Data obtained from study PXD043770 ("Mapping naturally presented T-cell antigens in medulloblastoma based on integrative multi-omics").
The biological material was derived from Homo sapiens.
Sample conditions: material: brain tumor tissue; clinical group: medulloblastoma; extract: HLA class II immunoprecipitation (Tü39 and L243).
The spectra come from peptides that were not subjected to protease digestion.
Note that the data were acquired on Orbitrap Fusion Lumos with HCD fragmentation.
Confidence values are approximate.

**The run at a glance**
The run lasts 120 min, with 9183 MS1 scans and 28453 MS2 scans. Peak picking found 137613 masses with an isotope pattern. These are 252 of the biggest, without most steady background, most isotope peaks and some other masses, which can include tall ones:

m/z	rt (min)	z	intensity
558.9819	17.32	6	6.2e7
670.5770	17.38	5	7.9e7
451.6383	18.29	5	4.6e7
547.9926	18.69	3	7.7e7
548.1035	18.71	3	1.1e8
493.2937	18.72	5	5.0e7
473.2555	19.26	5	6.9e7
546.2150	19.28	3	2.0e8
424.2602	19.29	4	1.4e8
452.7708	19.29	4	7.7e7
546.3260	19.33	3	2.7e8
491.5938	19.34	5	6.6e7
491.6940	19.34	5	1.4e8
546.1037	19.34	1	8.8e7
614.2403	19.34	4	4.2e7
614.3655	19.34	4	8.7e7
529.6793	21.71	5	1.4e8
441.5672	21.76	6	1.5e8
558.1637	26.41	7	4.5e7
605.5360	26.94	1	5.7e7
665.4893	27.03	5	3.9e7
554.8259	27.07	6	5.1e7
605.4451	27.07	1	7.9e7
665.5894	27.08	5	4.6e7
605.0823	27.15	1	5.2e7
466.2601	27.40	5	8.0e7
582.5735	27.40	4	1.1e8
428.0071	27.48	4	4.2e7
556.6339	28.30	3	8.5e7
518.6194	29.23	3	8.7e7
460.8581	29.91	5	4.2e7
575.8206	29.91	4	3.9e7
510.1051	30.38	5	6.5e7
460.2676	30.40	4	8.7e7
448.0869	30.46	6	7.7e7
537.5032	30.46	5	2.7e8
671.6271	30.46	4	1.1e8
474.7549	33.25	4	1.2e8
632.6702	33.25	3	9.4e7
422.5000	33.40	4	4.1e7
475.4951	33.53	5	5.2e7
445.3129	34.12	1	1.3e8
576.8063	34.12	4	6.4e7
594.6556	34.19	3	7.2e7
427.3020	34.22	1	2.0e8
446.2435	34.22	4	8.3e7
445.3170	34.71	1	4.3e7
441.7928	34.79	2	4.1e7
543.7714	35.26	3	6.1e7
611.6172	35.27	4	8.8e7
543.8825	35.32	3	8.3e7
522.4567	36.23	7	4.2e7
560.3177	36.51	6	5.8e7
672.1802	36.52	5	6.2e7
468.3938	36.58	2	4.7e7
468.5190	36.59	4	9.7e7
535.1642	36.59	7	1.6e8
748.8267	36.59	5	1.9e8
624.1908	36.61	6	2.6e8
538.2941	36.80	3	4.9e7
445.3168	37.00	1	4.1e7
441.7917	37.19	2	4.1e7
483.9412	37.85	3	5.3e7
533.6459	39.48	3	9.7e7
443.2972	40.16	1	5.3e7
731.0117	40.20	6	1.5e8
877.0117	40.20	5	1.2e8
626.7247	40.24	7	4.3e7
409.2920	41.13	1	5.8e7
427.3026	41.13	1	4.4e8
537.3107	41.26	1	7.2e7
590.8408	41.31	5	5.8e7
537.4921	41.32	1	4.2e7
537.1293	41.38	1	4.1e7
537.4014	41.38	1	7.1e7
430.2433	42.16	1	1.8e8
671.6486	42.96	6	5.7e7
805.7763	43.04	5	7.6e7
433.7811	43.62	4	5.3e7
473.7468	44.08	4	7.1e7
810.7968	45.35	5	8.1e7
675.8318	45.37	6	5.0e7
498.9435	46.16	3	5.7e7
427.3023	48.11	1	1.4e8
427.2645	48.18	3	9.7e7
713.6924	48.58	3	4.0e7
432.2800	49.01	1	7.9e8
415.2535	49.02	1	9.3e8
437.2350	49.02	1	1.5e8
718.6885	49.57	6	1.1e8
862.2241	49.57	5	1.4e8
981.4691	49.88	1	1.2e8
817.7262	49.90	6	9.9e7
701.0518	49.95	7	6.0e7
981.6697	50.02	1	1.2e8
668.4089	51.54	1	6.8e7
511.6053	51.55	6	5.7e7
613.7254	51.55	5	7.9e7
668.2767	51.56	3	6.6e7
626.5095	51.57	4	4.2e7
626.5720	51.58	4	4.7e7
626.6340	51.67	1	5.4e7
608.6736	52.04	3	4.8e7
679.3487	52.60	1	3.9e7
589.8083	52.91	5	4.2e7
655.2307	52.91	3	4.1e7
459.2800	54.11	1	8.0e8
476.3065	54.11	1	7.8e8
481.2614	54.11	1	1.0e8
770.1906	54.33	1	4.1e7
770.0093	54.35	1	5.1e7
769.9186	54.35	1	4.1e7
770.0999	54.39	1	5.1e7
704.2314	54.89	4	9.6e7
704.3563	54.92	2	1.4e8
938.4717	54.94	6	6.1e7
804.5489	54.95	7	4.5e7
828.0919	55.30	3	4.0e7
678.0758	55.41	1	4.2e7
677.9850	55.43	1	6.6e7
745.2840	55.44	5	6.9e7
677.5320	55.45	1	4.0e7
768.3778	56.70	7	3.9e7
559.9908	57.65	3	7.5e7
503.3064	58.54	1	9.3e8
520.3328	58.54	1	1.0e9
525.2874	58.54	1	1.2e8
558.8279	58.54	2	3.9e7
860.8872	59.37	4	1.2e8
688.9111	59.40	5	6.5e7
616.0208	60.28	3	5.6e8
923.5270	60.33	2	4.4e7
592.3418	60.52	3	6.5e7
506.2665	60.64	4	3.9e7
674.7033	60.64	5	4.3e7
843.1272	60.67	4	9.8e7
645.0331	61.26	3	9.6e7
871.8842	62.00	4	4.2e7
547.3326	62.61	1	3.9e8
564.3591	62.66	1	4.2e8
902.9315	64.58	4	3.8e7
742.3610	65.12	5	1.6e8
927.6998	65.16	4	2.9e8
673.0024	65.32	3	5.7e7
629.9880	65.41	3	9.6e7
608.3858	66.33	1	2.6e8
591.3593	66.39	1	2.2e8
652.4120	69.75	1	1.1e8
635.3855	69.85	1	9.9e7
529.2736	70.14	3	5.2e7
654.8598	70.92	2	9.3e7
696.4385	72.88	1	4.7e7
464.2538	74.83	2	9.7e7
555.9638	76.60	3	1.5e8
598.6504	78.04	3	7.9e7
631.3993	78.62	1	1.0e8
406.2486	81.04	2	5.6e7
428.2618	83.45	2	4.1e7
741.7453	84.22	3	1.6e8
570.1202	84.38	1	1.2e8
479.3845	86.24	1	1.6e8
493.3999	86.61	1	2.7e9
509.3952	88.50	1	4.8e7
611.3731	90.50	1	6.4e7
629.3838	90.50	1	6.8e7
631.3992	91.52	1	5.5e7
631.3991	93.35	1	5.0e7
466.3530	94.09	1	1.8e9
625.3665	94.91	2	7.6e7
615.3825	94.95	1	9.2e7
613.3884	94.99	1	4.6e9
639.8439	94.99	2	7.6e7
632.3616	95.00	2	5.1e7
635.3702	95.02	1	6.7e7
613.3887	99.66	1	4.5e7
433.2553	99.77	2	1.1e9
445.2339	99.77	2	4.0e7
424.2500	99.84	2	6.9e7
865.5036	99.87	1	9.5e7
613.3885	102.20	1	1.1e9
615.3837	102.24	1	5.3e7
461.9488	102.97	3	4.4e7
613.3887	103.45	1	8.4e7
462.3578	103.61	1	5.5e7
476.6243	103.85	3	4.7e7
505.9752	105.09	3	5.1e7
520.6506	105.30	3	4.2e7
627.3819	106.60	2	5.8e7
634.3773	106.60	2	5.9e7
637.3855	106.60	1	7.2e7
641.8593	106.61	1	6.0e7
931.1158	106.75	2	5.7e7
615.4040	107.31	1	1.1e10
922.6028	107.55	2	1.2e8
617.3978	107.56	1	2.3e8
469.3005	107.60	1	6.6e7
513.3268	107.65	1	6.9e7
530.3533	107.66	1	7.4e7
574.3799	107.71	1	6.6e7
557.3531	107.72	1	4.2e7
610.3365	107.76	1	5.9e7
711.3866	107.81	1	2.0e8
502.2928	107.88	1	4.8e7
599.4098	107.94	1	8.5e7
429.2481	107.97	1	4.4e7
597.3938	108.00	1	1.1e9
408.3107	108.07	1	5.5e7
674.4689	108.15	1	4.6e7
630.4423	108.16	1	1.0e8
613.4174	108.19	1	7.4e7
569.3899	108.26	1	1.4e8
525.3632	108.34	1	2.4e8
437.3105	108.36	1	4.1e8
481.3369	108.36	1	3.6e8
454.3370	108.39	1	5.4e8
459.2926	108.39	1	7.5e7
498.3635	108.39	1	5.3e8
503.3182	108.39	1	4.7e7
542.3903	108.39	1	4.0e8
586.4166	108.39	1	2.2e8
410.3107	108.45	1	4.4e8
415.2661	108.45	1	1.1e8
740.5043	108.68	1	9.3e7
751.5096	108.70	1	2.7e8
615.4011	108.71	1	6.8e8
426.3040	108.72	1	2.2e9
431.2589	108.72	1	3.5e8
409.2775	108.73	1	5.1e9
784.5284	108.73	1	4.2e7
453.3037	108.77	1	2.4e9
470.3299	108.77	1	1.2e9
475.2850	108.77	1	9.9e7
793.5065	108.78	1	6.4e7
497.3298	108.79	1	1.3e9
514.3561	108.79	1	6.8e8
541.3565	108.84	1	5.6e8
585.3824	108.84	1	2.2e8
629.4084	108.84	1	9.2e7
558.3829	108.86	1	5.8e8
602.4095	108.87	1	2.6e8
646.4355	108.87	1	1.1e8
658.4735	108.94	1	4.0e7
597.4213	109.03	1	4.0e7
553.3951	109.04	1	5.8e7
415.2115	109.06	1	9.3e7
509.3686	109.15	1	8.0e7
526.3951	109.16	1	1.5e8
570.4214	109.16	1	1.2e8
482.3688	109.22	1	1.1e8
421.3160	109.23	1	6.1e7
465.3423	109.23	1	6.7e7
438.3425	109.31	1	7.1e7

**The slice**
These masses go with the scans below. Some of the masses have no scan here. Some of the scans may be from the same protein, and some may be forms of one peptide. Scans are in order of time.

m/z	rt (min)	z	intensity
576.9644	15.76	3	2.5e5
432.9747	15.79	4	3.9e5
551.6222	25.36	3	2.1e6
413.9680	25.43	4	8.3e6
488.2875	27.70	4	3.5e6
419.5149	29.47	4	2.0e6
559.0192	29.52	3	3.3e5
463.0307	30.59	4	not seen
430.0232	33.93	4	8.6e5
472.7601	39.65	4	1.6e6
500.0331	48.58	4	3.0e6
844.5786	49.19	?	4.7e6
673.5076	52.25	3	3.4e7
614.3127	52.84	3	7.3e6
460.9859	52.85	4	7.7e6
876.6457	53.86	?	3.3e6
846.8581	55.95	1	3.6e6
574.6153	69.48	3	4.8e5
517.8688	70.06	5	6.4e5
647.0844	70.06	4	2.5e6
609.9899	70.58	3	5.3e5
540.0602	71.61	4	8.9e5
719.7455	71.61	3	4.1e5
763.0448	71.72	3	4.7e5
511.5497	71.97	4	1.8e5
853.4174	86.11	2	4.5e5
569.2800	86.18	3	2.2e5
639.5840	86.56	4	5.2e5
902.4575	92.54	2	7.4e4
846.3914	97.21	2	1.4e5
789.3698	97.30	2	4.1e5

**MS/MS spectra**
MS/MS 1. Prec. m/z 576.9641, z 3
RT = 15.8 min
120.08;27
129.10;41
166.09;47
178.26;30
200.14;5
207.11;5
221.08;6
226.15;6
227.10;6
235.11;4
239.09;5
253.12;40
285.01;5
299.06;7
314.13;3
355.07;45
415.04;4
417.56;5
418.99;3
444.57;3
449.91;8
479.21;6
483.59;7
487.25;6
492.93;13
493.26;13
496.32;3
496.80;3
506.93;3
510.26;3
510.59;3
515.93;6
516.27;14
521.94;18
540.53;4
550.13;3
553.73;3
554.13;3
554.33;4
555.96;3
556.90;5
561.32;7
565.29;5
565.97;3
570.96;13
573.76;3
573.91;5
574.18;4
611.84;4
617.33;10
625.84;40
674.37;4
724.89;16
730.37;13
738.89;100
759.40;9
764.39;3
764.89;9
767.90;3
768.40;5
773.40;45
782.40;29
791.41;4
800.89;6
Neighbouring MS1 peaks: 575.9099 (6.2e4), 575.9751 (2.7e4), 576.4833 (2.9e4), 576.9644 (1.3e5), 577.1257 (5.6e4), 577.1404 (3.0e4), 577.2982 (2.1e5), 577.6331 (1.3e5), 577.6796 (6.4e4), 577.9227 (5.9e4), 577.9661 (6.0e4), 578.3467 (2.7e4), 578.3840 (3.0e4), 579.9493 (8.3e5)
Matched peaks:
m/z 166.09: y1
m/z 253.12: y2
m/z 479.21: y4
m/z 800.89: y13^2
m/z 200.14: b2
m/z 496.80: b8^2
m/z 561.32: b9^2
m/z 625.84: b10^2
m/z 674.37: b11^2
m/z 738.89: b12^2
m/z 782.40: b13^2
m/z 235.11: y2-H2O
m/z 617.33: b10-NH3^2
m/z 730.37: b12-NH3^2
m/z 773.40: b13-H2O^2
m/z 570.96: precursor-H2O^3
m/z 227.10: int. EP
m/z 314.13: int. PES
m/z 120.08: Imm-F
What it could be:
1) KASRKRQHEEPESF, probability 0.99

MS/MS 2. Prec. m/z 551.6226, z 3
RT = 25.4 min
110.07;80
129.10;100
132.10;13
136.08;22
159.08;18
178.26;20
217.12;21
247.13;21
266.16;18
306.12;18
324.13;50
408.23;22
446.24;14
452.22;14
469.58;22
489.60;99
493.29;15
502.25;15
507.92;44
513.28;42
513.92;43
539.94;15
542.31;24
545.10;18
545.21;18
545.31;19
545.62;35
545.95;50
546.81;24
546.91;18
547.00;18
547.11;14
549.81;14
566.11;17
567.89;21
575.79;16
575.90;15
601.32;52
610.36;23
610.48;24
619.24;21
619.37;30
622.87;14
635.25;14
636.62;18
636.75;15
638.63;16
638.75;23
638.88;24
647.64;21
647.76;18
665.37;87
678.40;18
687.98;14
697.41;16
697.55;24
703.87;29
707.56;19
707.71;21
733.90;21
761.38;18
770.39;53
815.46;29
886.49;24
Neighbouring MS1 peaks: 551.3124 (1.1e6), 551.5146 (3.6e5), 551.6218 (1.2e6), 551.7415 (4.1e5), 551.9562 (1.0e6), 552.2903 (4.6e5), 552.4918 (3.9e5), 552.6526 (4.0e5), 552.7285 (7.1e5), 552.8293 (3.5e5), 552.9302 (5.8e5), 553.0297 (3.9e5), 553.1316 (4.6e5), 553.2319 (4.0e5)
Matched peaks:
m/z 132.10: y1
m/z 247.13: y2
m/z 678.40: y5
m/z 815.46: y6
m/z 408.23: y6^2
m/z 886.49: y7
m/z 493.29: y8^2
m/z 601.32: y10^2
m/z 665.37: y11^2
m/z 733.90: y12^2
m/z 489.60: y12^3
m/z 513.28: y13^3
m/z 324.13: b3
m/z 452.22: b4
m/z 703.87: b12^2
m/z 761.38: b13^2
m/z 306.12: b3-H2O
m/z 159.08: a2
m/z 545.62: precursor-H2O^3
m/z 545.95: precursor-NH3^3
m/z 110.07: Imm-H
What it could be:
1) DAHKSEVAHRFKDL, probability 0.99

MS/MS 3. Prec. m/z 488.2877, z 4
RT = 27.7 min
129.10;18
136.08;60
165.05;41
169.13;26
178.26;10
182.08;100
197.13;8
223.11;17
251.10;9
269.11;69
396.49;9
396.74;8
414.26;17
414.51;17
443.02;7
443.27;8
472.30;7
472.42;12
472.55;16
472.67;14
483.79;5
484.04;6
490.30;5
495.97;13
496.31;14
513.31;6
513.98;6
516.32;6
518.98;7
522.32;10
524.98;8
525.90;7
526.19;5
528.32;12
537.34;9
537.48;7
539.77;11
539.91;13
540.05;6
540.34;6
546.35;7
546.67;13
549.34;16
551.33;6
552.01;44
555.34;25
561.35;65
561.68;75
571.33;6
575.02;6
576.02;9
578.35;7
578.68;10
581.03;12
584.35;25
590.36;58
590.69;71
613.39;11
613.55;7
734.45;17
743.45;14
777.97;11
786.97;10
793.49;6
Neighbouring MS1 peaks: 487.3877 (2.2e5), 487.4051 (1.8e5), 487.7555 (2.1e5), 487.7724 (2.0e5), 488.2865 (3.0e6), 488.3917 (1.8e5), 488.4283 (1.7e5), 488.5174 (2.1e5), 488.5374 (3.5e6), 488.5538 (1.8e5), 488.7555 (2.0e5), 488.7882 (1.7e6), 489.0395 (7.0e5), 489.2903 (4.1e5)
Matched peaks:
m/z 182.08: y1
m/z 269.11: y2
m/z 571.33: b5
m/z 743.45: b13^2
m/z 495.97: b13^3
m/z 528.32: b14^3
m/z 561.35: b15^3
m/z 590.36: b16^3
m/z 251.10: y2-H2O
m/z 734.45: b13-H2O^2
m/z 483.79: precursor-H2O^4
m/z 136.08: Imm-Y
m/z 484.04: precursor-H2O^4 13C
m/z 496.31: b13^3 13C
m/z 561.68: b15^3 13C
m/z 590.69: b16^3 13C
What it could be:
1) PRGFLVKRSKKSTPVSY, probability 0.90

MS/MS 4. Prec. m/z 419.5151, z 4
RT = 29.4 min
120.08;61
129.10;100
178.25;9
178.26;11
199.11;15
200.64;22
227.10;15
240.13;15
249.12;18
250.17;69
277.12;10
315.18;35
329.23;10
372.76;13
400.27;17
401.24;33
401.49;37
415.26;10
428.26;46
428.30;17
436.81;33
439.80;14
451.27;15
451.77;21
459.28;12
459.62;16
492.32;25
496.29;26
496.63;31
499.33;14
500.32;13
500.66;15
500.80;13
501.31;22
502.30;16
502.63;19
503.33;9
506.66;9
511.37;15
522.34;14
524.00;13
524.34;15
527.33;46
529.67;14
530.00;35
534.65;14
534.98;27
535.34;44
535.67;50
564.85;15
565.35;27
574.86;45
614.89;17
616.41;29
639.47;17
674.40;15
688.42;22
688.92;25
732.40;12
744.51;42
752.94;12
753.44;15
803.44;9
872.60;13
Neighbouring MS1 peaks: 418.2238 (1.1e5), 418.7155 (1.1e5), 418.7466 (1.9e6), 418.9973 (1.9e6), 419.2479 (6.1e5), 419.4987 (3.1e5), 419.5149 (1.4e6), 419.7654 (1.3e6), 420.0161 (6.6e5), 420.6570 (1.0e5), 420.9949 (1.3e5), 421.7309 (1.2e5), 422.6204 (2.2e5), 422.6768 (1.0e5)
Matched peaks:
m/z 503.33: y4
m/z 616.41: y5
m/z 744.51: y6
m/z 372.76: y6^2
m/z 872.60: y7
m/z 436.81: y7^2
m/z 574.86: y9^2
m/z 535.34: y13^3
m/z 315.18: b3
m/z 428.26: b4
m/z 527.33: b5
m/z 674.40: b6
m/z 803.44: b7
m/z 524.00: b13^3
m/z 428.30: y7-NH3^2
m/z 492.32: y8-H2O^2
m/z 400.27: a4
m/z 499.33: a5
m/z 415.26: precursor-NH3^4
m/z 511.37: int. KLRI
m/z 120.08: Imm-F
m/z 524.34: b13^3 13C
m/z 535.67: y13^3 13C
What it could be:
1) ASRIVFEKKLRIKS, probability 0.99

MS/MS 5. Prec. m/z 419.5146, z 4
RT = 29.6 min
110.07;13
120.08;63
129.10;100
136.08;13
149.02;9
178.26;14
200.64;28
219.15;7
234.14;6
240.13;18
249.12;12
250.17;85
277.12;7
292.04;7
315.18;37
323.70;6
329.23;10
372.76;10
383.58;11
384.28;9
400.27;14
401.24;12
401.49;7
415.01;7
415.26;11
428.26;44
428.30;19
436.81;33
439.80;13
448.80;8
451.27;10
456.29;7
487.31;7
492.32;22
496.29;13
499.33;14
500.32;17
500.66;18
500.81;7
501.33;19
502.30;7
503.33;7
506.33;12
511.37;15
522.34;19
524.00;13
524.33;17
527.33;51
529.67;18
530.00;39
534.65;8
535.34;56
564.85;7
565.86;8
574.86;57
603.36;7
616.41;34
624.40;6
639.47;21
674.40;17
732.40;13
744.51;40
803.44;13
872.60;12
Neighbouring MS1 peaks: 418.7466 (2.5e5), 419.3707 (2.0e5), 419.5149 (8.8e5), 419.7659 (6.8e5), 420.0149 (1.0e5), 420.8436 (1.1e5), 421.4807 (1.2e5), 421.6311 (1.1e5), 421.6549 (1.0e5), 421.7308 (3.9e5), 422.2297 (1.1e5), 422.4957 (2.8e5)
Same precursor as scan 4 and at about the same time. Shared peaks include that scan's y4, y5, y6, y6^2, y7, y7^2, y9^2 and y13^3.
Matched peaks:
m/z 234.14: y2
m/z 503.33: y4
m/z 616.41: y5
m/z 744.51: y6
m/z 372.76: y6^2
m/z 872.60: y7
m/z 436.81: y7^2
m/z 501.33: y8^2
m/z 574.86: y9^2
m/z 383.58: y9^3
m/z 624.40: y10^2
m/z 506.33: y12^3
m/z 535.34: y13^3
m/z 315.18: b3
m/z 428.26: b4
m/z 527.33: b5
m/z 674.40: b6
m/z 803.44: b7
m/z 524.00: b13^3
m/z 428.30: y7-NH3^2
m/z 492.32: y8-H2O^2
m/z 565.86: y9-H2O^2
m/z 400.27: a4
m/z 499.33: a5
m/z 415.01: precursor-H2O^4
m/z 415.26: precursor-NH3^4
m/z 249.12: int. FE-CO
m/z 277.12: int. FE
m/z 456.29: int. SRIV
m/z 511.37: int. KLRI
m/z 120.08: Imm-F
m/z 524.33: b13^3 13C
What it could be:
1) ASRIVFEKKLRIKS, probability 0.99

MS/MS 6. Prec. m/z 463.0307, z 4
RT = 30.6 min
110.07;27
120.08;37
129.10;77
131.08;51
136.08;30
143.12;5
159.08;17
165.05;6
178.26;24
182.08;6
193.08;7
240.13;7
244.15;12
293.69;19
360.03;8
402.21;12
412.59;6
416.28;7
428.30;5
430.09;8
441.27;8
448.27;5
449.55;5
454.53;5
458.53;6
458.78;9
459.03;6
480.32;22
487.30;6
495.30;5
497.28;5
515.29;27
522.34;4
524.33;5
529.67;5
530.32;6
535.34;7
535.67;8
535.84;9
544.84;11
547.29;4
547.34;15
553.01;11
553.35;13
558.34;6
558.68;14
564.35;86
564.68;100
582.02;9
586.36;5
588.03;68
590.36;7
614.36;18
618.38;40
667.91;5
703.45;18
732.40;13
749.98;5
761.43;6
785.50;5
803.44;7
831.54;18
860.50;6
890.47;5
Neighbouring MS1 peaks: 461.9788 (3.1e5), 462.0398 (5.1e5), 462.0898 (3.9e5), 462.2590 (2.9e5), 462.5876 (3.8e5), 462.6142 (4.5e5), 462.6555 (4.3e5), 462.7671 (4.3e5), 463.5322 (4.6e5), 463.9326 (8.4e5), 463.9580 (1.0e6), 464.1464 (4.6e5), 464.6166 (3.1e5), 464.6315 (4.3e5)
Matched peaks:
m/z 193.08: y2
m/z 590.36: y5
m/z 703.45: y6
m/z 831.54: y7
m/z 416.28: y7^2
m/z 480.32: y8^2
m/z 544.84: y9^2
m/z 618.38: y10^2
m/z 412.59: y10^3
m/z 667.91: y11^2
m/z 535.34: y13^3
m/z 564.35: y14^3
m/z 588.03: y15^3
m/z 441.27: y15^4
m/z 159.08: b2
m/z 402.21: b4
m/z 515.29: b5
m/z 614.36: b6
m/z 761.43: b7
m/z 890.47: b8
m/z 553.01: b14^3
m/z 582.02: b15^3
m/z 535.84: y9-H2O^2
m/z 497.28: b5-H2O
m/z 131.08: a2
m/z 487.30: a5
m/z 586.36: a6
m/z 458.53: precursor-H2O^4
m/z 458.78: precursor-NH3^4
m/z 120.08: Imm-F
m/z 459.03: precursor-NH3^4 13C
m/z 535.67: y13^3 13C
m/z 553.35: b14^3 13C
m/z 564.68: y14^3 13C
What it could be:
1) SASRIVFEKKLRIKSS, probability 0.99

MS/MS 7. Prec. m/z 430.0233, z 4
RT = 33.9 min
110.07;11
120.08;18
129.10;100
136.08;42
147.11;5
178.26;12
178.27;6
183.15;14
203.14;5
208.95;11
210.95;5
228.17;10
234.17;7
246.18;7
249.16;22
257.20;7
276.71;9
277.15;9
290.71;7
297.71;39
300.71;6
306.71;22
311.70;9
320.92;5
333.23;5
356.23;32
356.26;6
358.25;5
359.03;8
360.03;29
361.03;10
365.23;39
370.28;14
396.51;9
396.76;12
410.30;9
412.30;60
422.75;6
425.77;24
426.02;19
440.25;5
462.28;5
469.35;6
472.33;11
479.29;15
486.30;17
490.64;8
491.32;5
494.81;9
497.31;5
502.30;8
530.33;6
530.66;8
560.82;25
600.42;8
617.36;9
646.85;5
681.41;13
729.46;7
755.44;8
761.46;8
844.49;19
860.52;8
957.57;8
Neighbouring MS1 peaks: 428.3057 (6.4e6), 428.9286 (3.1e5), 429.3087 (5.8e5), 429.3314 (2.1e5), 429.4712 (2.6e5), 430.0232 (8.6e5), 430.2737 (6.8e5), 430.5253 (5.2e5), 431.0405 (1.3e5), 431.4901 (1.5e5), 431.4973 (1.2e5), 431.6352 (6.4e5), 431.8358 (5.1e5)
Matched peaks:
m/z 203.14: y2
m/z 472.33: y4
m/z 600.42: y5
m/z 300.71: y5^2
m/z 729.46: y6
m/z 365.23: y6^2
m/z 844.49: y7
m/z 422.75: y7^2
m/z 957.57: y8
m/z 479.29: y8^2
m/z 560.82: y9^2
m/z 617.36: y10^2
m/z 681.41: y11^2
m/z 497.31: y12^3
m/z 530.33: y13^3
m/z 228.17: b2
m/z 356.26: b3
m/z 494.81: b8^2
m/z 356.23: y6-H2O^2
m/z 234.17: b4-NH3^2
m/z 290.71: b5-NH3^2
m/z 486.30: b8-NH3^2
m/z 425.77: precursor-NH3^4
m/z 370.28: int. KKI
m/z 469.35: int. VKKI
m/z 136.08: Imm-Y
m/z 426.02: precursor-NH3^4 13C
m/z 530.66: y13^3 13C
What it could be:
1) KVKKIYLDEKRLLA, probability 0.99

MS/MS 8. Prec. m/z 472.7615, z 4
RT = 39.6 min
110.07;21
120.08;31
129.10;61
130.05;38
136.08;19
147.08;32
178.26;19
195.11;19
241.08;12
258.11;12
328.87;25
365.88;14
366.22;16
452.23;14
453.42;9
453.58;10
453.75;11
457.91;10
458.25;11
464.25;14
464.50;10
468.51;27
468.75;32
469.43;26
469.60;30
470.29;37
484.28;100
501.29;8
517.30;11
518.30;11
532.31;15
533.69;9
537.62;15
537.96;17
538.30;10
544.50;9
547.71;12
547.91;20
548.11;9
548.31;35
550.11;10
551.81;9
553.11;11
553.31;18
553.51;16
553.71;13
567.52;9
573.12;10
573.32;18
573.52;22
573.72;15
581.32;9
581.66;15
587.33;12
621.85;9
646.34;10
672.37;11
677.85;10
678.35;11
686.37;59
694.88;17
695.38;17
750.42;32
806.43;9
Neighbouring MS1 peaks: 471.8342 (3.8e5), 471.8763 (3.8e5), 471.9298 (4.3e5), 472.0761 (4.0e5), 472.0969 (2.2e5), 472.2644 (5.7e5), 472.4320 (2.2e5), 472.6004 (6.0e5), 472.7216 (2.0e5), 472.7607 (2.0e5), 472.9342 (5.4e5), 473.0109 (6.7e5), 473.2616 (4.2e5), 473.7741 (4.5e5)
Matched peaks:
m/z 147.08: y1
m/z 517.30: y4
m/z 646.34: y5
m/z 366.22: b6^2
m/z 484.28: b8^2
m/z 548.31: b9^2
m/z 365.88: b9^3
m/z 621.85: b10^2
m/z 686.37: b11^2
m/z 457.91: b11^3
m/z 750.42: b12^2
m/z 581.32: b14^3
m/z 130.05: y1-NH3
m/z 258.11: y2-H2O
m/z 452.23: y7-H2O^2
m/z 677.85: b11-NH3^2
m/z 468.51: precursor-NH3^4
m/z 518.30: int. FEKI
m/z 110.07: Imm-H
m/z 120.08: Imm-F
m/z 458.25: b11^3 13C
m/z 468.75: precursor-NH3^4 13C
m/z 581.66: b14^3 13C
m/z 678.35: b11-NH3^2 13C
What it could be:
1) TRGIFRVHQFEKIEQ, probability 0.99

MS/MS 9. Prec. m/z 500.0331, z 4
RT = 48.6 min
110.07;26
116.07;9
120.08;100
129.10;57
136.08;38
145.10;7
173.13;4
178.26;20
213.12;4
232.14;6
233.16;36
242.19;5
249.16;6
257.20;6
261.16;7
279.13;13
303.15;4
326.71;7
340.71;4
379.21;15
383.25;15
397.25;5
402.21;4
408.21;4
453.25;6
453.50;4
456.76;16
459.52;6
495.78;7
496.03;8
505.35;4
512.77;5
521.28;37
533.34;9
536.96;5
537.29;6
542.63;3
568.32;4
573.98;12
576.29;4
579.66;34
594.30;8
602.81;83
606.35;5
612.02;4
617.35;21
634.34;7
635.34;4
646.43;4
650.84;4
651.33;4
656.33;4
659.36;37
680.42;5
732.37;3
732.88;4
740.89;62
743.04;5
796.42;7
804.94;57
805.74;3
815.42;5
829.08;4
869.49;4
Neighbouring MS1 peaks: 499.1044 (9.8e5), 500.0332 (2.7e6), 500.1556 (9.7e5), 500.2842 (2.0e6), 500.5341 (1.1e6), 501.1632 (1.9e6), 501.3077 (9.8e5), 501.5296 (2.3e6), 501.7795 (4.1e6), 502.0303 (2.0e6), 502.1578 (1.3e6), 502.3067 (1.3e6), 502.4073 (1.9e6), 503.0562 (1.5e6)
Matched peaks:
m/z 279.13: y2
m/z 456.76: y7^2
m/z 521.28: y8^2
m/z 602.81: y9^2
m/z 402.21: y9^3
m/z 659.36: y10^2
m/z 740.89: y11^2
m/z 804.94: y12^2
m/z 536.96: y12^3
m/z 579.66: y13^3
m/z 617.35: y14^3
m/z 261.16: b2
m/z 680.42: b5
m/z 340.71: b5^2
m/z 397.25: b6^2
m/z 512.77: y8-NH3^2
m/z 594.30: y9-NH3^2
m/z 650.84: y10-NH3^2
m/z 732.37: y11-NH3^2
m/z 796.42: y12-NH3^2
m/z 233.16: a2
m/z 495.78: precursor-NH3^4
m/z 242.19: int. LK
m/z 257.20: int. KK
m/z 533.34: int. LKKY
m/z 110.07: Imm-H
m/z 120.08: Imm-F
m/z 136.08: Imm-Y
m/z 496.03: precursor-NH3^4 13C
m/z 537.29: y12^3 13C
m/z 732.88: y11-NH3^2 13C
What it could be:
1) FLKKYLYEIARRHPY, probability 0.99

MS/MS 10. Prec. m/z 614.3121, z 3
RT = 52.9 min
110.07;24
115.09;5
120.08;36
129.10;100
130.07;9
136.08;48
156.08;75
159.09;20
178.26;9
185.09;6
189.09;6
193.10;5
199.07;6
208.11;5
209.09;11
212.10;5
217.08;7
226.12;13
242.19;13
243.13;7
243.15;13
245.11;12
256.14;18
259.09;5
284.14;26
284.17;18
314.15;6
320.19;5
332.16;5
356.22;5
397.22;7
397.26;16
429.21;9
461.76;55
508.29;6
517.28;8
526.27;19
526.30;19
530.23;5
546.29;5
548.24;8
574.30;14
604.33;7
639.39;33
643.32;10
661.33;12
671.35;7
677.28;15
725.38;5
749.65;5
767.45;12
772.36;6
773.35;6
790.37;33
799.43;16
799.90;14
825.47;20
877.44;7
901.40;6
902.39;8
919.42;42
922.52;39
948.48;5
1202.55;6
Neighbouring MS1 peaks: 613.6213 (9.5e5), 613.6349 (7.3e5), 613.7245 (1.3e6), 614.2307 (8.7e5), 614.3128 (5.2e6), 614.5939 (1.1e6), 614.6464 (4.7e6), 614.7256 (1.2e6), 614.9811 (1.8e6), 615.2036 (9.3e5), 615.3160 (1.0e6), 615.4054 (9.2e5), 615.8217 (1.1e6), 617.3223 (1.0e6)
Matched peaks:
m/z 156.08: y1
m/z 284.17: y2
m/z 397.26: y3
m/z 526.30: y4
m/z 320.19: y5^2
m/z 825.47: y6
m/z 922.52: y7
m/z 461.76: y7^2
m/z 799.90: y13^2
m/z 243.15: b2
m/z 574.30: b5
m/z 661.33: b6
m/z 790.37: b7
m/z 919.42: b8
m/z 1202.55: b10
m/z 508.29: y4-H2O
m/z 517.28: y8-H2O^2
m/z 226.12: b2-NH3
m/z 643.32: b6-H2O
m/z 772.36: b7-H2O
m/z 773.35: b7-NH3
m/z 901.40: b8-H2O
m/z 902.39: b8-NH3
m/z 185.09: int. PS
m/z 189.09: int. SE-CO
m/z 199.07: int. SE-H2O
m/z 212.10: int. NP
m/z 217.08: int. SE
m/z 242.19: int. IK
m/z 243.13: int. LE
m/z 256.14: int. PW-CO
m/z 259.09: int. EE
m/z 284.14: int. PW
m/z 314.15: int. PSF-H2O
m/z 332.16: int. PSF
m/z 356.22: int. LEI
m/z 397.22: int. PWL
m/z 429.21: int. WLE
m/z 526.27: int. EPWL
m/z 548.24: int. PSFSE
m/z 677.28: int. PSFSEE
m/z 767.45: int. PWLEIK
m/z 110.07: Imm-H
m/z 120.08: Imm-F
m/z 159.09: Imm-W
What it could be:
1) KNPSFSEEPWLEIKH, probability 0.99

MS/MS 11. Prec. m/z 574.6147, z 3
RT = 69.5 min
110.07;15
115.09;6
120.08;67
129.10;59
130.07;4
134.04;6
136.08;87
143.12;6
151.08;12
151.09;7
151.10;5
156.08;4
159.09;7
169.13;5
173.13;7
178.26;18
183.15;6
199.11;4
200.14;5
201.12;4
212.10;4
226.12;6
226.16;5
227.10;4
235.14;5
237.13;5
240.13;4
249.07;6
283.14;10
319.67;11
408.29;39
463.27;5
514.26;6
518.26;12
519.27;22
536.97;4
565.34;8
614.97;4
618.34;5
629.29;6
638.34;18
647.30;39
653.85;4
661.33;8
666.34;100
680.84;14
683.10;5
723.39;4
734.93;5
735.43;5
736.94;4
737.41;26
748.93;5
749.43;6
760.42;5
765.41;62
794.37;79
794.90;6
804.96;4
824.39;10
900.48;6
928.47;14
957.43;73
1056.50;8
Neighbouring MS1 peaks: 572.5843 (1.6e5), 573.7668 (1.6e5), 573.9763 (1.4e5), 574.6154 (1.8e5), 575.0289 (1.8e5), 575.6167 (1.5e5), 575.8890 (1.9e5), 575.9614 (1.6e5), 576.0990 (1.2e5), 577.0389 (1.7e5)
Matched peaks:
m/z 134.04: y1
m/z 249.07: y2
m/z 518.26: y4
m/z 647.30: y5
m/z 794.37: y6
m/z 957.43: y7
m/z 1056.50: y8
m/z 519.27: b5
m/z 666.34: b6
m/z 765.41: b7
m/z 928.47: b8
m/z 680.84: b11^2
m/z 794.90: b13^2
m/z 629.29: y5-H2O
m/z 638.34: a6
m/z 737.41: a7
m/z 514.26: int. ERID
m/z 120.08: Imm-F
m/z 136.08: Imm-Y
What it could be:
1) SRGFAFVYFERIDD, probability 0.99

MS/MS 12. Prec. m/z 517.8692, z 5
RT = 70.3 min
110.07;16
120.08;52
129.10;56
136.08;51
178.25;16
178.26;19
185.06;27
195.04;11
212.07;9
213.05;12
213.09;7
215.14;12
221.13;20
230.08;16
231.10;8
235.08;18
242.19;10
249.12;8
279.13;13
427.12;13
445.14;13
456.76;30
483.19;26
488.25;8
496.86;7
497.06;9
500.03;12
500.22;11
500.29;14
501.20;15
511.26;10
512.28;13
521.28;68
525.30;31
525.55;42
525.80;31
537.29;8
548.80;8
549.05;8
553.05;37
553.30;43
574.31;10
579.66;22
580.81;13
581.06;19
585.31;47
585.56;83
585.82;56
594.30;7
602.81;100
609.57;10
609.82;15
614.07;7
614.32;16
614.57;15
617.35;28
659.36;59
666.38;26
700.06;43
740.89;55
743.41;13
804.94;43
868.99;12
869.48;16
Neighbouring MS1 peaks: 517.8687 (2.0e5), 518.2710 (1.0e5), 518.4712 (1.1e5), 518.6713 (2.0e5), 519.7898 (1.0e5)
Compared with scan 9, this peptide measures about 588.21 Da heavier. Recurring here: scan 9's y7^2, y8^2, y9^2, y10^2, y11^2, y12^2, y13^3 and y14^3.
Matched peaks:
m/z 279.13: y2
m/z 456.76: y7^2
m/z 521.28: y8^2
m/z 602.81: y9^2
m/z 659.36: y10^2
m/z 740.89: y11^2
m/z 804.94: y12^2
m/z 868.99: y13^2
m/z 579.66: y13^3
m/z 617.35: y14^3
m/z 666.38: y15^3
m/z 700.06: y16^3
m/z 230.08: b2
m/z 512.28: y8-H2O^2
m/z 594.30: y9-NH3^2
m/z 212.07: b2-H2O
m/z 213.05: b2-NH3
m/z 213.09: int. ET-H2O
m/z 221.13: int. TF-CO
m/z 231.10: int. ET
m/z 242.19: int. LK
m/z 249.12: int. TF
m/z 110.07: Imm-H
m/z 120.08: Imm-F
m/z 136.08: Imm-Y
m/z 869.48: y13^2 13C
What it could be:
1) DNEETFLKKYLYEIARRHPY, probability 0.99

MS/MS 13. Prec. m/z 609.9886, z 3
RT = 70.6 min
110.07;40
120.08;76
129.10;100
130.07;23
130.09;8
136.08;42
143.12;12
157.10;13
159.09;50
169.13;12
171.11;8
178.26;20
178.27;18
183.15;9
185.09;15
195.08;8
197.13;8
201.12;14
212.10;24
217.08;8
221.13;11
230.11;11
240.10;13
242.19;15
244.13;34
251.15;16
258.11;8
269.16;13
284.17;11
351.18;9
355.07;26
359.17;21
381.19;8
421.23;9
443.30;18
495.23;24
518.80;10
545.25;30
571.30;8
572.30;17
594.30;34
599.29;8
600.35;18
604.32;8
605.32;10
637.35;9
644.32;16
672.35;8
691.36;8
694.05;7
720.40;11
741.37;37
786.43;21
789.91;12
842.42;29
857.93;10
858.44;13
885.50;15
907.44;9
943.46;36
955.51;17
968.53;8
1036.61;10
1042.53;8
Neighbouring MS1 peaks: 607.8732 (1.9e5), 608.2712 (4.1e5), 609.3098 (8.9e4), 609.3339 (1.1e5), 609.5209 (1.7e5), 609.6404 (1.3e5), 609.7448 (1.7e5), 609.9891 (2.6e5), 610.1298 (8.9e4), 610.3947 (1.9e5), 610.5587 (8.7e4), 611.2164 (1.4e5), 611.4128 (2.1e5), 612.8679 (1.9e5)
Matched peaks:
m/z 244.13: y2
m/z 381.19: y3
m/z 495.23: y4
m/z 594.30: y5
m/z 741.37: y6
m/z 842.42: y7
m/z 943.46: y8
m/z 1042.53: y9
m/z 242.19: b2
m/z 600.35: b5
m/z 786.43: b6
m/z 885.50: b7
m/z 604.32: precursor-NH3^3
m/z 351.18: int. VNH
m/z 359.17: int. PNF
m/z 545.25: int. PNFW
m/z 644.32: int. PNFWV
m/z 110.07: Imm-H
m/z 120.08: Imm-F
m/z 159.09: Imm-W
What it could be:
1) KIPNFWVTTFVNHPQ, probability 0.99

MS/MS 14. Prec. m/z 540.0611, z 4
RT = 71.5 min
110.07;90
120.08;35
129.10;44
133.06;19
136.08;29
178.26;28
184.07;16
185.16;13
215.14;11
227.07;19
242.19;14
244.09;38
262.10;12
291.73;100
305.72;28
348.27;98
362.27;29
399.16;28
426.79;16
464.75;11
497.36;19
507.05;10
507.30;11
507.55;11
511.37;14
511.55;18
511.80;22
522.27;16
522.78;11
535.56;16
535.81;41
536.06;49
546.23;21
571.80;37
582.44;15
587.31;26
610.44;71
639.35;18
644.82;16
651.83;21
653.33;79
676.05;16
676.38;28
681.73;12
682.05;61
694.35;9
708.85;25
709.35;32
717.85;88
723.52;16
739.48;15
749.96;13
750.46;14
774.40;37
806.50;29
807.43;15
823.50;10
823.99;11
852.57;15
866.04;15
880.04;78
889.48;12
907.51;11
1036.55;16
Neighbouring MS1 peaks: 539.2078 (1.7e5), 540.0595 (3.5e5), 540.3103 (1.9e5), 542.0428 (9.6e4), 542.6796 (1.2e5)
Matched peaks:
m/z 133.06: y1
m/z 262.10: y2
m/z 399.16: y3
m/z 546.23: y4
m/z 464.75: y7^2
m/z 522.27: y8^2
m/z 571.80: y9^2
m/z 653.33: y10^2
m/z 717.85: y11^2
m/z 774.40: y12^2
m/z 639.35: y15^3
m/z 682.05: y16^3
m/z 511.37: b4
m/z 610.44: b5
m/z 305.72: b5^2
m/z 723.52: b6
m/z 362.27: b6^2
m/z 852.57: b7
m/z 426.79: b7^2
m/z 749.96: b12^2
m/z 806.50: b13^2
m/z 880.04: b14^2
m/z 244.09: y2-H2O
m/z 644.82: y10-NH3^2
m/z 708.85: y11-H2O^2
m/z 709.35: y11-NH3^2
m/z 582.44: a5
m/z 535.56: precursor-H2O^4
m/z 535.81: precursor-NH3^4
m/z 497.36: int. KRIV
m/z 110.07: Imm-H
m/z 120.08: Imm-F
m/z 136.08: Imm-Y
m/z 536.06: precursor-NH3^4 13C
m/z 750.46: b12^2 13C
What it could be:
1) LKRIVIEYVDRIIFHEN, probability 0.99

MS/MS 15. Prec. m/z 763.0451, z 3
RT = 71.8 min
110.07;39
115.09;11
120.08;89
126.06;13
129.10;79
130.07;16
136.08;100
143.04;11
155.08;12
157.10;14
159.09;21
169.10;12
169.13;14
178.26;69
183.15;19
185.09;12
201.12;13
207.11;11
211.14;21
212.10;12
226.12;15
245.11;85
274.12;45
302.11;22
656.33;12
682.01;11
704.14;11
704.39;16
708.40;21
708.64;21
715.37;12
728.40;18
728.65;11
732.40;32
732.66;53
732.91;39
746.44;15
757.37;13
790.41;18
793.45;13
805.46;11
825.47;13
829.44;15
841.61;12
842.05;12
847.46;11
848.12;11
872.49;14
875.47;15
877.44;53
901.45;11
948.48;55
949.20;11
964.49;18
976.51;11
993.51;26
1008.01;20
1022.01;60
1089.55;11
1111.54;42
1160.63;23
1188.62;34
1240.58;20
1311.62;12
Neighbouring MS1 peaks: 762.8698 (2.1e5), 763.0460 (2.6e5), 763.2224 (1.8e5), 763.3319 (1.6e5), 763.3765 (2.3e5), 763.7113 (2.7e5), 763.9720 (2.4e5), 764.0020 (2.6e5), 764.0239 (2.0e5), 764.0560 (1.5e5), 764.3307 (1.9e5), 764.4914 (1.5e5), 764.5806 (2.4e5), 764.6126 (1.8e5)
Matched peaks:
m/z 245.11: y2
m/z 790.41: y6
m/z 877.44: y7
m/z 948.48: y8
m/z 1111.54: y9
m/z 1240.58: y10
m/z 1311.62: y11
m/z 993.51: y17^2
m/z 302.11: b2
m/z 829.44: b7
m/z 976.51: b8
m/z 1022.01: b17^2
m/z 274.12: a2
m/z 757.37: precursor-NH3^3
m/z 120.08: Imm-F
m/z 136.08: Imm-Y
m/z 159.09: Imm-W
What it could be:
1) DWSGRKVFAEYASFRLEPE, probability 0.99

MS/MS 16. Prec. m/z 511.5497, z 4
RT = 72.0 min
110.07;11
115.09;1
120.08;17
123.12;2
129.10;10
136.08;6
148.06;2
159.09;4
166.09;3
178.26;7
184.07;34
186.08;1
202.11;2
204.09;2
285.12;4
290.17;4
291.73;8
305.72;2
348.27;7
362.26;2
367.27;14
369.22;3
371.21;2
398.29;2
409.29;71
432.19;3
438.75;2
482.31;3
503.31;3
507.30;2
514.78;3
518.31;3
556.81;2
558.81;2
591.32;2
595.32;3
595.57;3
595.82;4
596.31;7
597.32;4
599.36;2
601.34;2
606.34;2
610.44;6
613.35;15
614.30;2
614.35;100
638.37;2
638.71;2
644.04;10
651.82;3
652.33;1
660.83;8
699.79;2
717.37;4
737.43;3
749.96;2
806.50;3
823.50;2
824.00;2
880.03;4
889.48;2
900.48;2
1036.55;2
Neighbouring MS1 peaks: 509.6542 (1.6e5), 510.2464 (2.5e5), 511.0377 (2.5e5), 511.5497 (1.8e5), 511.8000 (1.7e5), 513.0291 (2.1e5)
Compared with scan 14, the neutral mass is about 114.05 Da lighter. Recurring here: scan 14's b5, b5^2, b6^2, b12^2, b13^2 and b14^2. Moved by the same mass, divided by the ion's charge: that scan's y2 to 148.06 (y1 here), y3 to 285.12 (y2 here), y4 to 432.19 (y3 here), y9^2 to 514.78 (y8^2 here), y10^2 to 596.31 (y9^2 here).
Matched peaks:
m/z 148.06: y1
m/z 285.12: y2
m/z 432.19: y3
m/z 514.78: y8^2
m/z 596.31: y9^2
m/z 660.83: y10^2
m/z 717.37: y11^2
m/z 601.34: y14^3
m/z 644.04: y15^3
m/z 398.29: b3
m/z 610.44: b5
m/z 305.72: b5^2
m/z 362.26: b6^2
m/z 749.96: b12^2
m/z 806.50: b13^2
m/z 880.03: b14^2
m/z 651.82: y10-H2O^2
m/z 110.07: Imm-H
m/z 120.08: Imm-F
m/z 136.08: Imm-Y
What it could be:
1) LKRIVIEYVDRIIFHE, probability 0.99

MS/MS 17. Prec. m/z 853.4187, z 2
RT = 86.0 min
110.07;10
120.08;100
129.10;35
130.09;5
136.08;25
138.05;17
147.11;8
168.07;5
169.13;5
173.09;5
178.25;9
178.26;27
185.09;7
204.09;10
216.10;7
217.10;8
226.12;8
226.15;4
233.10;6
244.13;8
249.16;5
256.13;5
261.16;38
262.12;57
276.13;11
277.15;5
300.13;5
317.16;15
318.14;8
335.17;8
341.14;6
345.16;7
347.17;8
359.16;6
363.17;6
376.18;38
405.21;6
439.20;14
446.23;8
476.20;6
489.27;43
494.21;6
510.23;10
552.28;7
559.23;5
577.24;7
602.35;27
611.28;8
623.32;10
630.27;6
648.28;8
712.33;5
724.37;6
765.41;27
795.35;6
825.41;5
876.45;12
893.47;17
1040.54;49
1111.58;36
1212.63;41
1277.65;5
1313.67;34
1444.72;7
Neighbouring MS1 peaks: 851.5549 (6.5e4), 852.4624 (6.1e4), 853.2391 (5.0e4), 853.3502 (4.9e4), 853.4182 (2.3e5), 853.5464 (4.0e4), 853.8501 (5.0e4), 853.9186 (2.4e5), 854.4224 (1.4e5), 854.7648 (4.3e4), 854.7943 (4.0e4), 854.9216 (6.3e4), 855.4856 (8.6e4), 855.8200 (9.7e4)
Matched peaks:
m/z 147.11: y1
m/z 261.16: y2
m/z 376.18: y3
m/z 489.27: y4
m/z 602.35: y5
m/z 765.41: y6
m/z 893.47: y7
m/z 1040.54: y8
m/z 1111.58: y9
m/z 1212.63: y10
m/z 1313.67: y11
m/z 1444.72: y12
m/z 262.12: b3
m/z 494.21: b5
m/z 129.10: y1-H2O
m/z 130.09: y1-NH3
m/z 244.13: y2-NH3
m/z 359.16: y3-NH3
m/z 876.45: y7-NH3
m/z 476.20: b5-H2O
m/z 577.24: b6-H2O
m/z 648.28: b7-H2O
m/z 795.35: b8-H2O
m/z 173.09: int. TA
m/z 233.10: int. MT
m/z 249.16: int. YI-CO
m/z 276.13: int. FQ
m/z 277.15: int. YI
m/z 347.17: int. AFQ
m/z 405.21: int. QYI
m/z 439.20: int. FQY
m/z 510.23: int. AFQY
m/z 552.28: int. FQYI
m/z 120.08: Imm-F
m/z 136.08: Imm-Y
What it could be:
1) GGFMTTAFQYIIDNK, probability 0.99

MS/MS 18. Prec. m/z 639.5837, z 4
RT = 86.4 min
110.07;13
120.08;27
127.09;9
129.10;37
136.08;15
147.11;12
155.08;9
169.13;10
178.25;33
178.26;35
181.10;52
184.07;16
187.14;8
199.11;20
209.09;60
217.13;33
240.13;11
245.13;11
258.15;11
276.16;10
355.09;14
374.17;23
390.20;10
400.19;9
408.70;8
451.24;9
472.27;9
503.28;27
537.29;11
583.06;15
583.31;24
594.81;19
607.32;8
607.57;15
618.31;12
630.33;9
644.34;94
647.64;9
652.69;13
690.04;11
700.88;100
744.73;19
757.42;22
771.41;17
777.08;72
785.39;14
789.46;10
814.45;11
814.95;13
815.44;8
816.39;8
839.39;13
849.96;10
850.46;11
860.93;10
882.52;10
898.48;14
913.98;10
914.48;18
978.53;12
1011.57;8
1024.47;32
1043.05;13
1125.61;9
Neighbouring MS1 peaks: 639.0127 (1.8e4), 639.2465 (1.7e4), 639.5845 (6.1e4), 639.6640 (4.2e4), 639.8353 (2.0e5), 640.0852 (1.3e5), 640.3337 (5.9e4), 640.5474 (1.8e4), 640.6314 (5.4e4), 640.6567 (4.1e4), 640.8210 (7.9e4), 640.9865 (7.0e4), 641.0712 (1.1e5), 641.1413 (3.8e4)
Matched peaks:
m/z 147.11: y1
m/z 276.16: y2
m/z 390.20: y3
m/z 503.28: y4
m/z 618.31: y5
m/z 537.29: y8^2
m/z 594.81: y9^2
m/z 644.34: y10^2
m/z 700.88: y11^2
m/z 757.42: y12^2
m/z 814.45: y13^2
m/z 849.96: y14^2
m/z 914.48: y15^2
m/z 978.53: y16^2
m/z 652.69: y16^3
m/z 1043.05: y17^2
m/z 744.73: y18^3
m/z 777.08: y19^3
m/z 583.06: y19^4
m/z 607.32: y20^4
m/z 129.10: y1-H2O
m/z 258.15: y2-H2O
m/z 209.09: b2-H2O
m/z 839.39: b7-H2O
m/z 1024.47: b9-H2O
m/z 199.11: a2
m/z 217.13: int. PF-CO
m/z 245.13: int. PF
m/z 374.17: int. PFE
m/z 120.08: Imm-F
m/z 583.31: y19^4 13C
m/z 607.57: y20^4 13C
m/z 814.95: y13^2 13C
m/z 850.46: y14^2 13C
What it could be:
1) EPPFEKEANIIVDRWLDINEK, probability 0.99

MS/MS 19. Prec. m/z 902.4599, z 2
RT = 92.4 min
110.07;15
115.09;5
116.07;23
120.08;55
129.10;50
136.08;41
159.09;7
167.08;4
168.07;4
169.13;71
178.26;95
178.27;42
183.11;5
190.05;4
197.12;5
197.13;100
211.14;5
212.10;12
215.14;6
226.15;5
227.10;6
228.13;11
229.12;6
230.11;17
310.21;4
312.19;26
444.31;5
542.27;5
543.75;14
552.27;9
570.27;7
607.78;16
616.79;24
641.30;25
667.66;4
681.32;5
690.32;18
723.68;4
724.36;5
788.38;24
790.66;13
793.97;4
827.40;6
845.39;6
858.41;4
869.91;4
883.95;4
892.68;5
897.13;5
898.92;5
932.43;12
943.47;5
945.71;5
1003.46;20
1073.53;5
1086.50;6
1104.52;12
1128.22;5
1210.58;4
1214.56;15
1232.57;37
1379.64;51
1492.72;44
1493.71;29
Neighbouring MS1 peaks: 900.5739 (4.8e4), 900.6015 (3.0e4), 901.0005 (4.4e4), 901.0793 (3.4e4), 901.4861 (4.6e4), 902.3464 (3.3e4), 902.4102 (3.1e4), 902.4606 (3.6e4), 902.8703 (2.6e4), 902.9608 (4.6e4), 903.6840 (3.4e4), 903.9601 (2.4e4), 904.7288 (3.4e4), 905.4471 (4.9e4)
Matched peaks:
m/z 116.07: y1
m/z 215.14: y2
m/z 312.19: y3
m/z 229.12: b2
m/z 570.27: b5
m/z 641.30: b6
m/z 788.38: b7
m/z 845.39: b8
m/z 932.43: b9
m/z 1003.46: b10
m/z 1104.52: b11
m/z 1232.57: b12
m/z 616.79: b12^2
m/z 1379.64: b13
m/z 690.32: b13^2
m/z 1492.72: b14
m/z 197.13: y2-H2O
m/z 1086.50: b11-H2O
m/z 543.75: b11-H2O^2
m/z 1214.56: b12-H2O
m/z 607.78: b12-H2O^2
m/z 681.32: b13-H2O^2
m/z 211.14: int. LP
m/z 212.10: int. TQ-H2O
m/z 230.11: int. TQ
m/z 310.21: int. LPV
m/z 110.07: Imm-H
m/z 120.08: Imm-F
What it could be:
1) IDFGHAFGSATQFLPVP, probability 0.99

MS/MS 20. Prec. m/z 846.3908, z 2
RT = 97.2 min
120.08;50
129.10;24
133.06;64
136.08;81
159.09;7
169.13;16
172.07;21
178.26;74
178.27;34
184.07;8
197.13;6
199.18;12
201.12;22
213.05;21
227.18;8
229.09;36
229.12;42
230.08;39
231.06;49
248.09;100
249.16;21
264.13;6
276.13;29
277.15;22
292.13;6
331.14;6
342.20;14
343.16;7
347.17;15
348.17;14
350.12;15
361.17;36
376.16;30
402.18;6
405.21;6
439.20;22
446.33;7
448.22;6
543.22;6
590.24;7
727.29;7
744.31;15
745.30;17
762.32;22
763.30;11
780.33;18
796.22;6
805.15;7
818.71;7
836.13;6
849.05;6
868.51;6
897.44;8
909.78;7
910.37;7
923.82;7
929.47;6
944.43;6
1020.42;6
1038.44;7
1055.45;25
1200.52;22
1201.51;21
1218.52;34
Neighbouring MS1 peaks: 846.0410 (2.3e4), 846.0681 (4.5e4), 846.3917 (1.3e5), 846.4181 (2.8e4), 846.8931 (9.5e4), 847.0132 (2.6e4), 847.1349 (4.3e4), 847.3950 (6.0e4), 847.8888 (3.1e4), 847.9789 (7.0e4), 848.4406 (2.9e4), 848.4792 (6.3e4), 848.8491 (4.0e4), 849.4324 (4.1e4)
Matched peaks:
m/z 133.06: y1
m/z 248.09: y2
m/z 361.17: y3
m/z 172.07: b2
m/z 229.09: b3
m/z 376.16: b4
m/z 780.33: b8
m/z 1055.45: b10
m/z 1218.52: b11
m/z 230.08: y2-H2O
m/z 231.06: y2-NH3
m/z 343.16: y3-H2O
m/z 590.24: b6-H2O
m/z 762.32: b8-H2O
m/z 763.30: b8-NH3
m/z 910.37: b9-NH3
m/z 1038.44: b10-NH3
m/z 1200.52: b11-H2O
m/z 1201.51: b11-NH3
m/z 348.17: a4
m/z 199.18: int. II-CO
m/z 201.12: int. ID-CO
m/z 227.18: int. II
m/z 229.12: int. ID
m/z 249.16: int. YI-CO
m/z 264.13: int. QY-CO
m/z 276.13: int. FQ
m/z 277.15: int. YI
m/z 292.13: int. QY
m/z 342.20: int. IID
m/z 347.17: int. AFQ
m/z 405.21: int. QYI
m/z 439.20: int. FQY
m/z 448.22: int. TAFQ
m/z 120.08: Imm-F
m/z 136.08: Imm-Y
What it could be:
1) NGGFMTTAFQYIIDN, probability 0.99

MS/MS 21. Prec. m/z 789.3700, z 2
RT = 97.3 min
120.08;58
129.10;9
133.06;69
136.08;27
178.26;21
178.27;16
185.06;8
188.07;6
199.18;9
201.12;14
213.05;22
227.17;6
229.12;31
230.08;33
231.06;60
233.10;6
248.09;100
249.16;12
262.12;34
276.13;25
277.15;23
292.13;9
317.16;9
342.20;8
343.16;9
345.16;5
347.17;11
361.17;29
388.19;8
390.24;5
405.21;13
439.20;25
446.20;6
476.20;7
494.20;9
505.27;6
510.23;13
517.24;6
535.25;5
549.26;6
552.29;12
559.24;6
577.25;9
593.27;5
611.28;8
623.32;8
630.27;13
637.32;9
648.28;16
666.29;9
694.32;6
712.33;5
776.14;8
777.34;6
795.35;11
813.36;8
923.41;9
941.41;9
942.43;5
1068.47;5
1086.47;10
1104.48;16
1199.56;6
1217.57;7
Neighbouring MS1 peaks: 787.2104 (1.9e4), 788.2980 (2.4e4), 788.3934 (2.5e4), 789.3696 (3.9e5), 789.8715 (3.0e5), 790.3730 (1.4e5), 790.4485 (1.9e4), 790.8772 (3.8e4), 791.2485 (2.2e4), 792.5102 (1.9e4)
Compared with scan 20, the neutral mass is about 114.04 Da lighter. Shared peaks include scan 20's y1, y2 and y3. Shifted by that mass: scan 20's b4 to 262.12 (b3 here), b8 to 666.29 (b7 here), b10 to 941.41 (b9 here), b11 to 1104.48 (b10 here).
Matched peaks:
m/z 133.06: y1
m/z 248.09: y2
m/z 361.17: y3
m/z 637.32: y5
m/z 262.12: b3
m/z 494.20: b5
m/z 666.29: b7
m/z 813.36: b8
m/z 941.41: b9
m/z 1104.48: b10
m/z 1217.57: b11
m/z 230.08: y2-H2O
m/z 231.06: y2-NH3
m/z 343.16: y3-H2O
m/z 476.20: b5-H2O
m/z 577.25: b6-H2O
m/z 648.28: b7-H2O
m/z 795.35: b8-H2O
m/z 923.41: b9-H2O
m/z 1086.47: b10-H2O
m/z 1199.56: b11-H2O
m/z 199.18: int. II-CO
m/z 201.12: int. ID-CO
m/z 227.17: int. II
m/z 229.12: int. ID
m/z 233.10: int. MT
m/z 249.16: int. YI-CO
m/z 276.13: int. FQ
m/z 277.15: int. YI
m/z 292.13: int. QY
m/z 342.20: int. IID
m/z 347.17: int. AFQ
m/z 390.24: int. YII
m/z 405.21: int. QYI
m/z 439.20: int. FQY
m/z 505.27: int. YIID
m/z 510.23: int. AFQY
m/z 120.08: Imm-F
m/z 136.08: Imm-Y
What it could be:
1) GGFMTTAFQYIIDN, probability 0.99

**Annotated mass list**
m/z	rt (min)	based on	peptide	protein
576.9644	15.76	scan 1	KASRKRQHEEPESF	SET (or a close relative)
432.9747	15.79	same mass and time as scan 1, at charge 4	KASRKRQHEEPESF	SET (or a close relative)
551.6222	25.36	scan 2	DAHKSEVAHRFKDL	ALB
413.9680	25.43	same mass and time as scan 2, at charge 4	DAHKSEVAHRFKDL	ALB
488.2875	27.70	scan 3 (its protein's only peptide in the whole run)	PRGFLVKRSKKSTPVSY	INSM1 (rests on one peptide)
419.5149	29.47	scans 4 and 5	ASRIVFEKKLRIKS	SERPINF1
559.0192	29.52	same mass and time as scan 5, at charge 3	ASRIVFEKKLRIKS	SERPINF1
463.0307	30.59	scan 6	SASRIVFEKKLRIKSS	SERPINF1
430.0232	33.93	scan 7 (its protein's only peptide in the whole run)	KVKKIYLDEKRLLA	SPARCL1 (rests on one peptide)
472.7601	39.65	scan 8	TRGIFRVHQFEKIEQ	SARS1
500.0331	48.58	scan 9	FLKKYLYEIARRHPY	ALB
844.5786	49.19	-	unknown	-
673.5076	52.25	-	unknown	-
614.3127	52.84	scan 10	KNPSFSEEPWLEIKH	SYNE2
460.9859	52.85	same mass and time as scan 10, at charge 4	KNPSFSEEPWLEIKH	SYNE2
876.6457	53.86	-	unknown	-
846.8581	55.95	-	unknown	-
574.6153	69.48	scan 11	SRGFAFVYFERIDD	TRA2A
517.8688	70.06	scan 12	DNEETFLKKYLYEIARRHPY	ALB
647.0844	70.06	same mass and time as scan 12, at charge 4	DNEETFLKKYLYEIARRHPY	ALB
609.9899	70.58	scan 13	KIPNFWVTTFVNHPQ	SET
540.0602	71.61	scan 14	LKRIVIEYVDRIIFHEN	CFI
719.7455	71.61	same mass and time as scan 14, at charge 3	LKRIVIEYVDRIIFHEN	CFI
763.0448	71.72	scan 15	DWSGRKVFAEYASFRLEPE	ANGPTL2
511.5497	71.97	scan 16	LKRIVIEYVDRIIFHE	CFI
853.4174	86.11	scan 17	GGFMTTAFQYIIDNK	CTSS
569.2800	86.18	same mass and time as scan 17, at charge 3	GGFMTTAFQYIIDNK	CTSS
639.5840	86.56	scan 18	EPPFEKEANIIVDRWLDINEK	SYNE2
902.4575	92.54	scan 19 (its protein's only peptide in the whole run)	IDFGHAFGSATQFLPVP	PRKDC (rests on one peptide)
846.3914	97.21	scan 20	NGGFMTTAFQYIIDN	CTSS
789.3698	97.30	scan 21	GGFMTTAFQYIIDN	CTSS

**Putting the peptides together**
- Scans 1 and 13: 2 peptides of Protein SET (SET, Q01105). These scans cover residues 90-104 and 189-202 of its 290 residues. 1 of the peptides could also come from a close relative.
- Scans 2, 9 and 12: 3 peptides of Albumin (ALB, P02768). These scans cover residues 25-38 and 153-172 of its 609 residues.
- Scans 4, 5 and 6: 2 peptides of Pigment epithelium-derived factor (SERPINF1, P36955). These scans cover residues 138-153 of its 418 residues.
- Scans 10 and 18: 2 peptides of Nesprin-2 (SYNE2, Q8WXH0). These scans cover residues 1613-1633 and 2214-2228 of its 6885 residues.
- Scans 14 and 16: 2 peptides of Complement factor I (CFI, P05156). These scans cover residues 404-420 of its 583 residues.
- Scans 17, 20 and 21: 3 peptides of Cathepsin S (CTSS, P25774). These scans cover residues 181-196 of its 331 residues.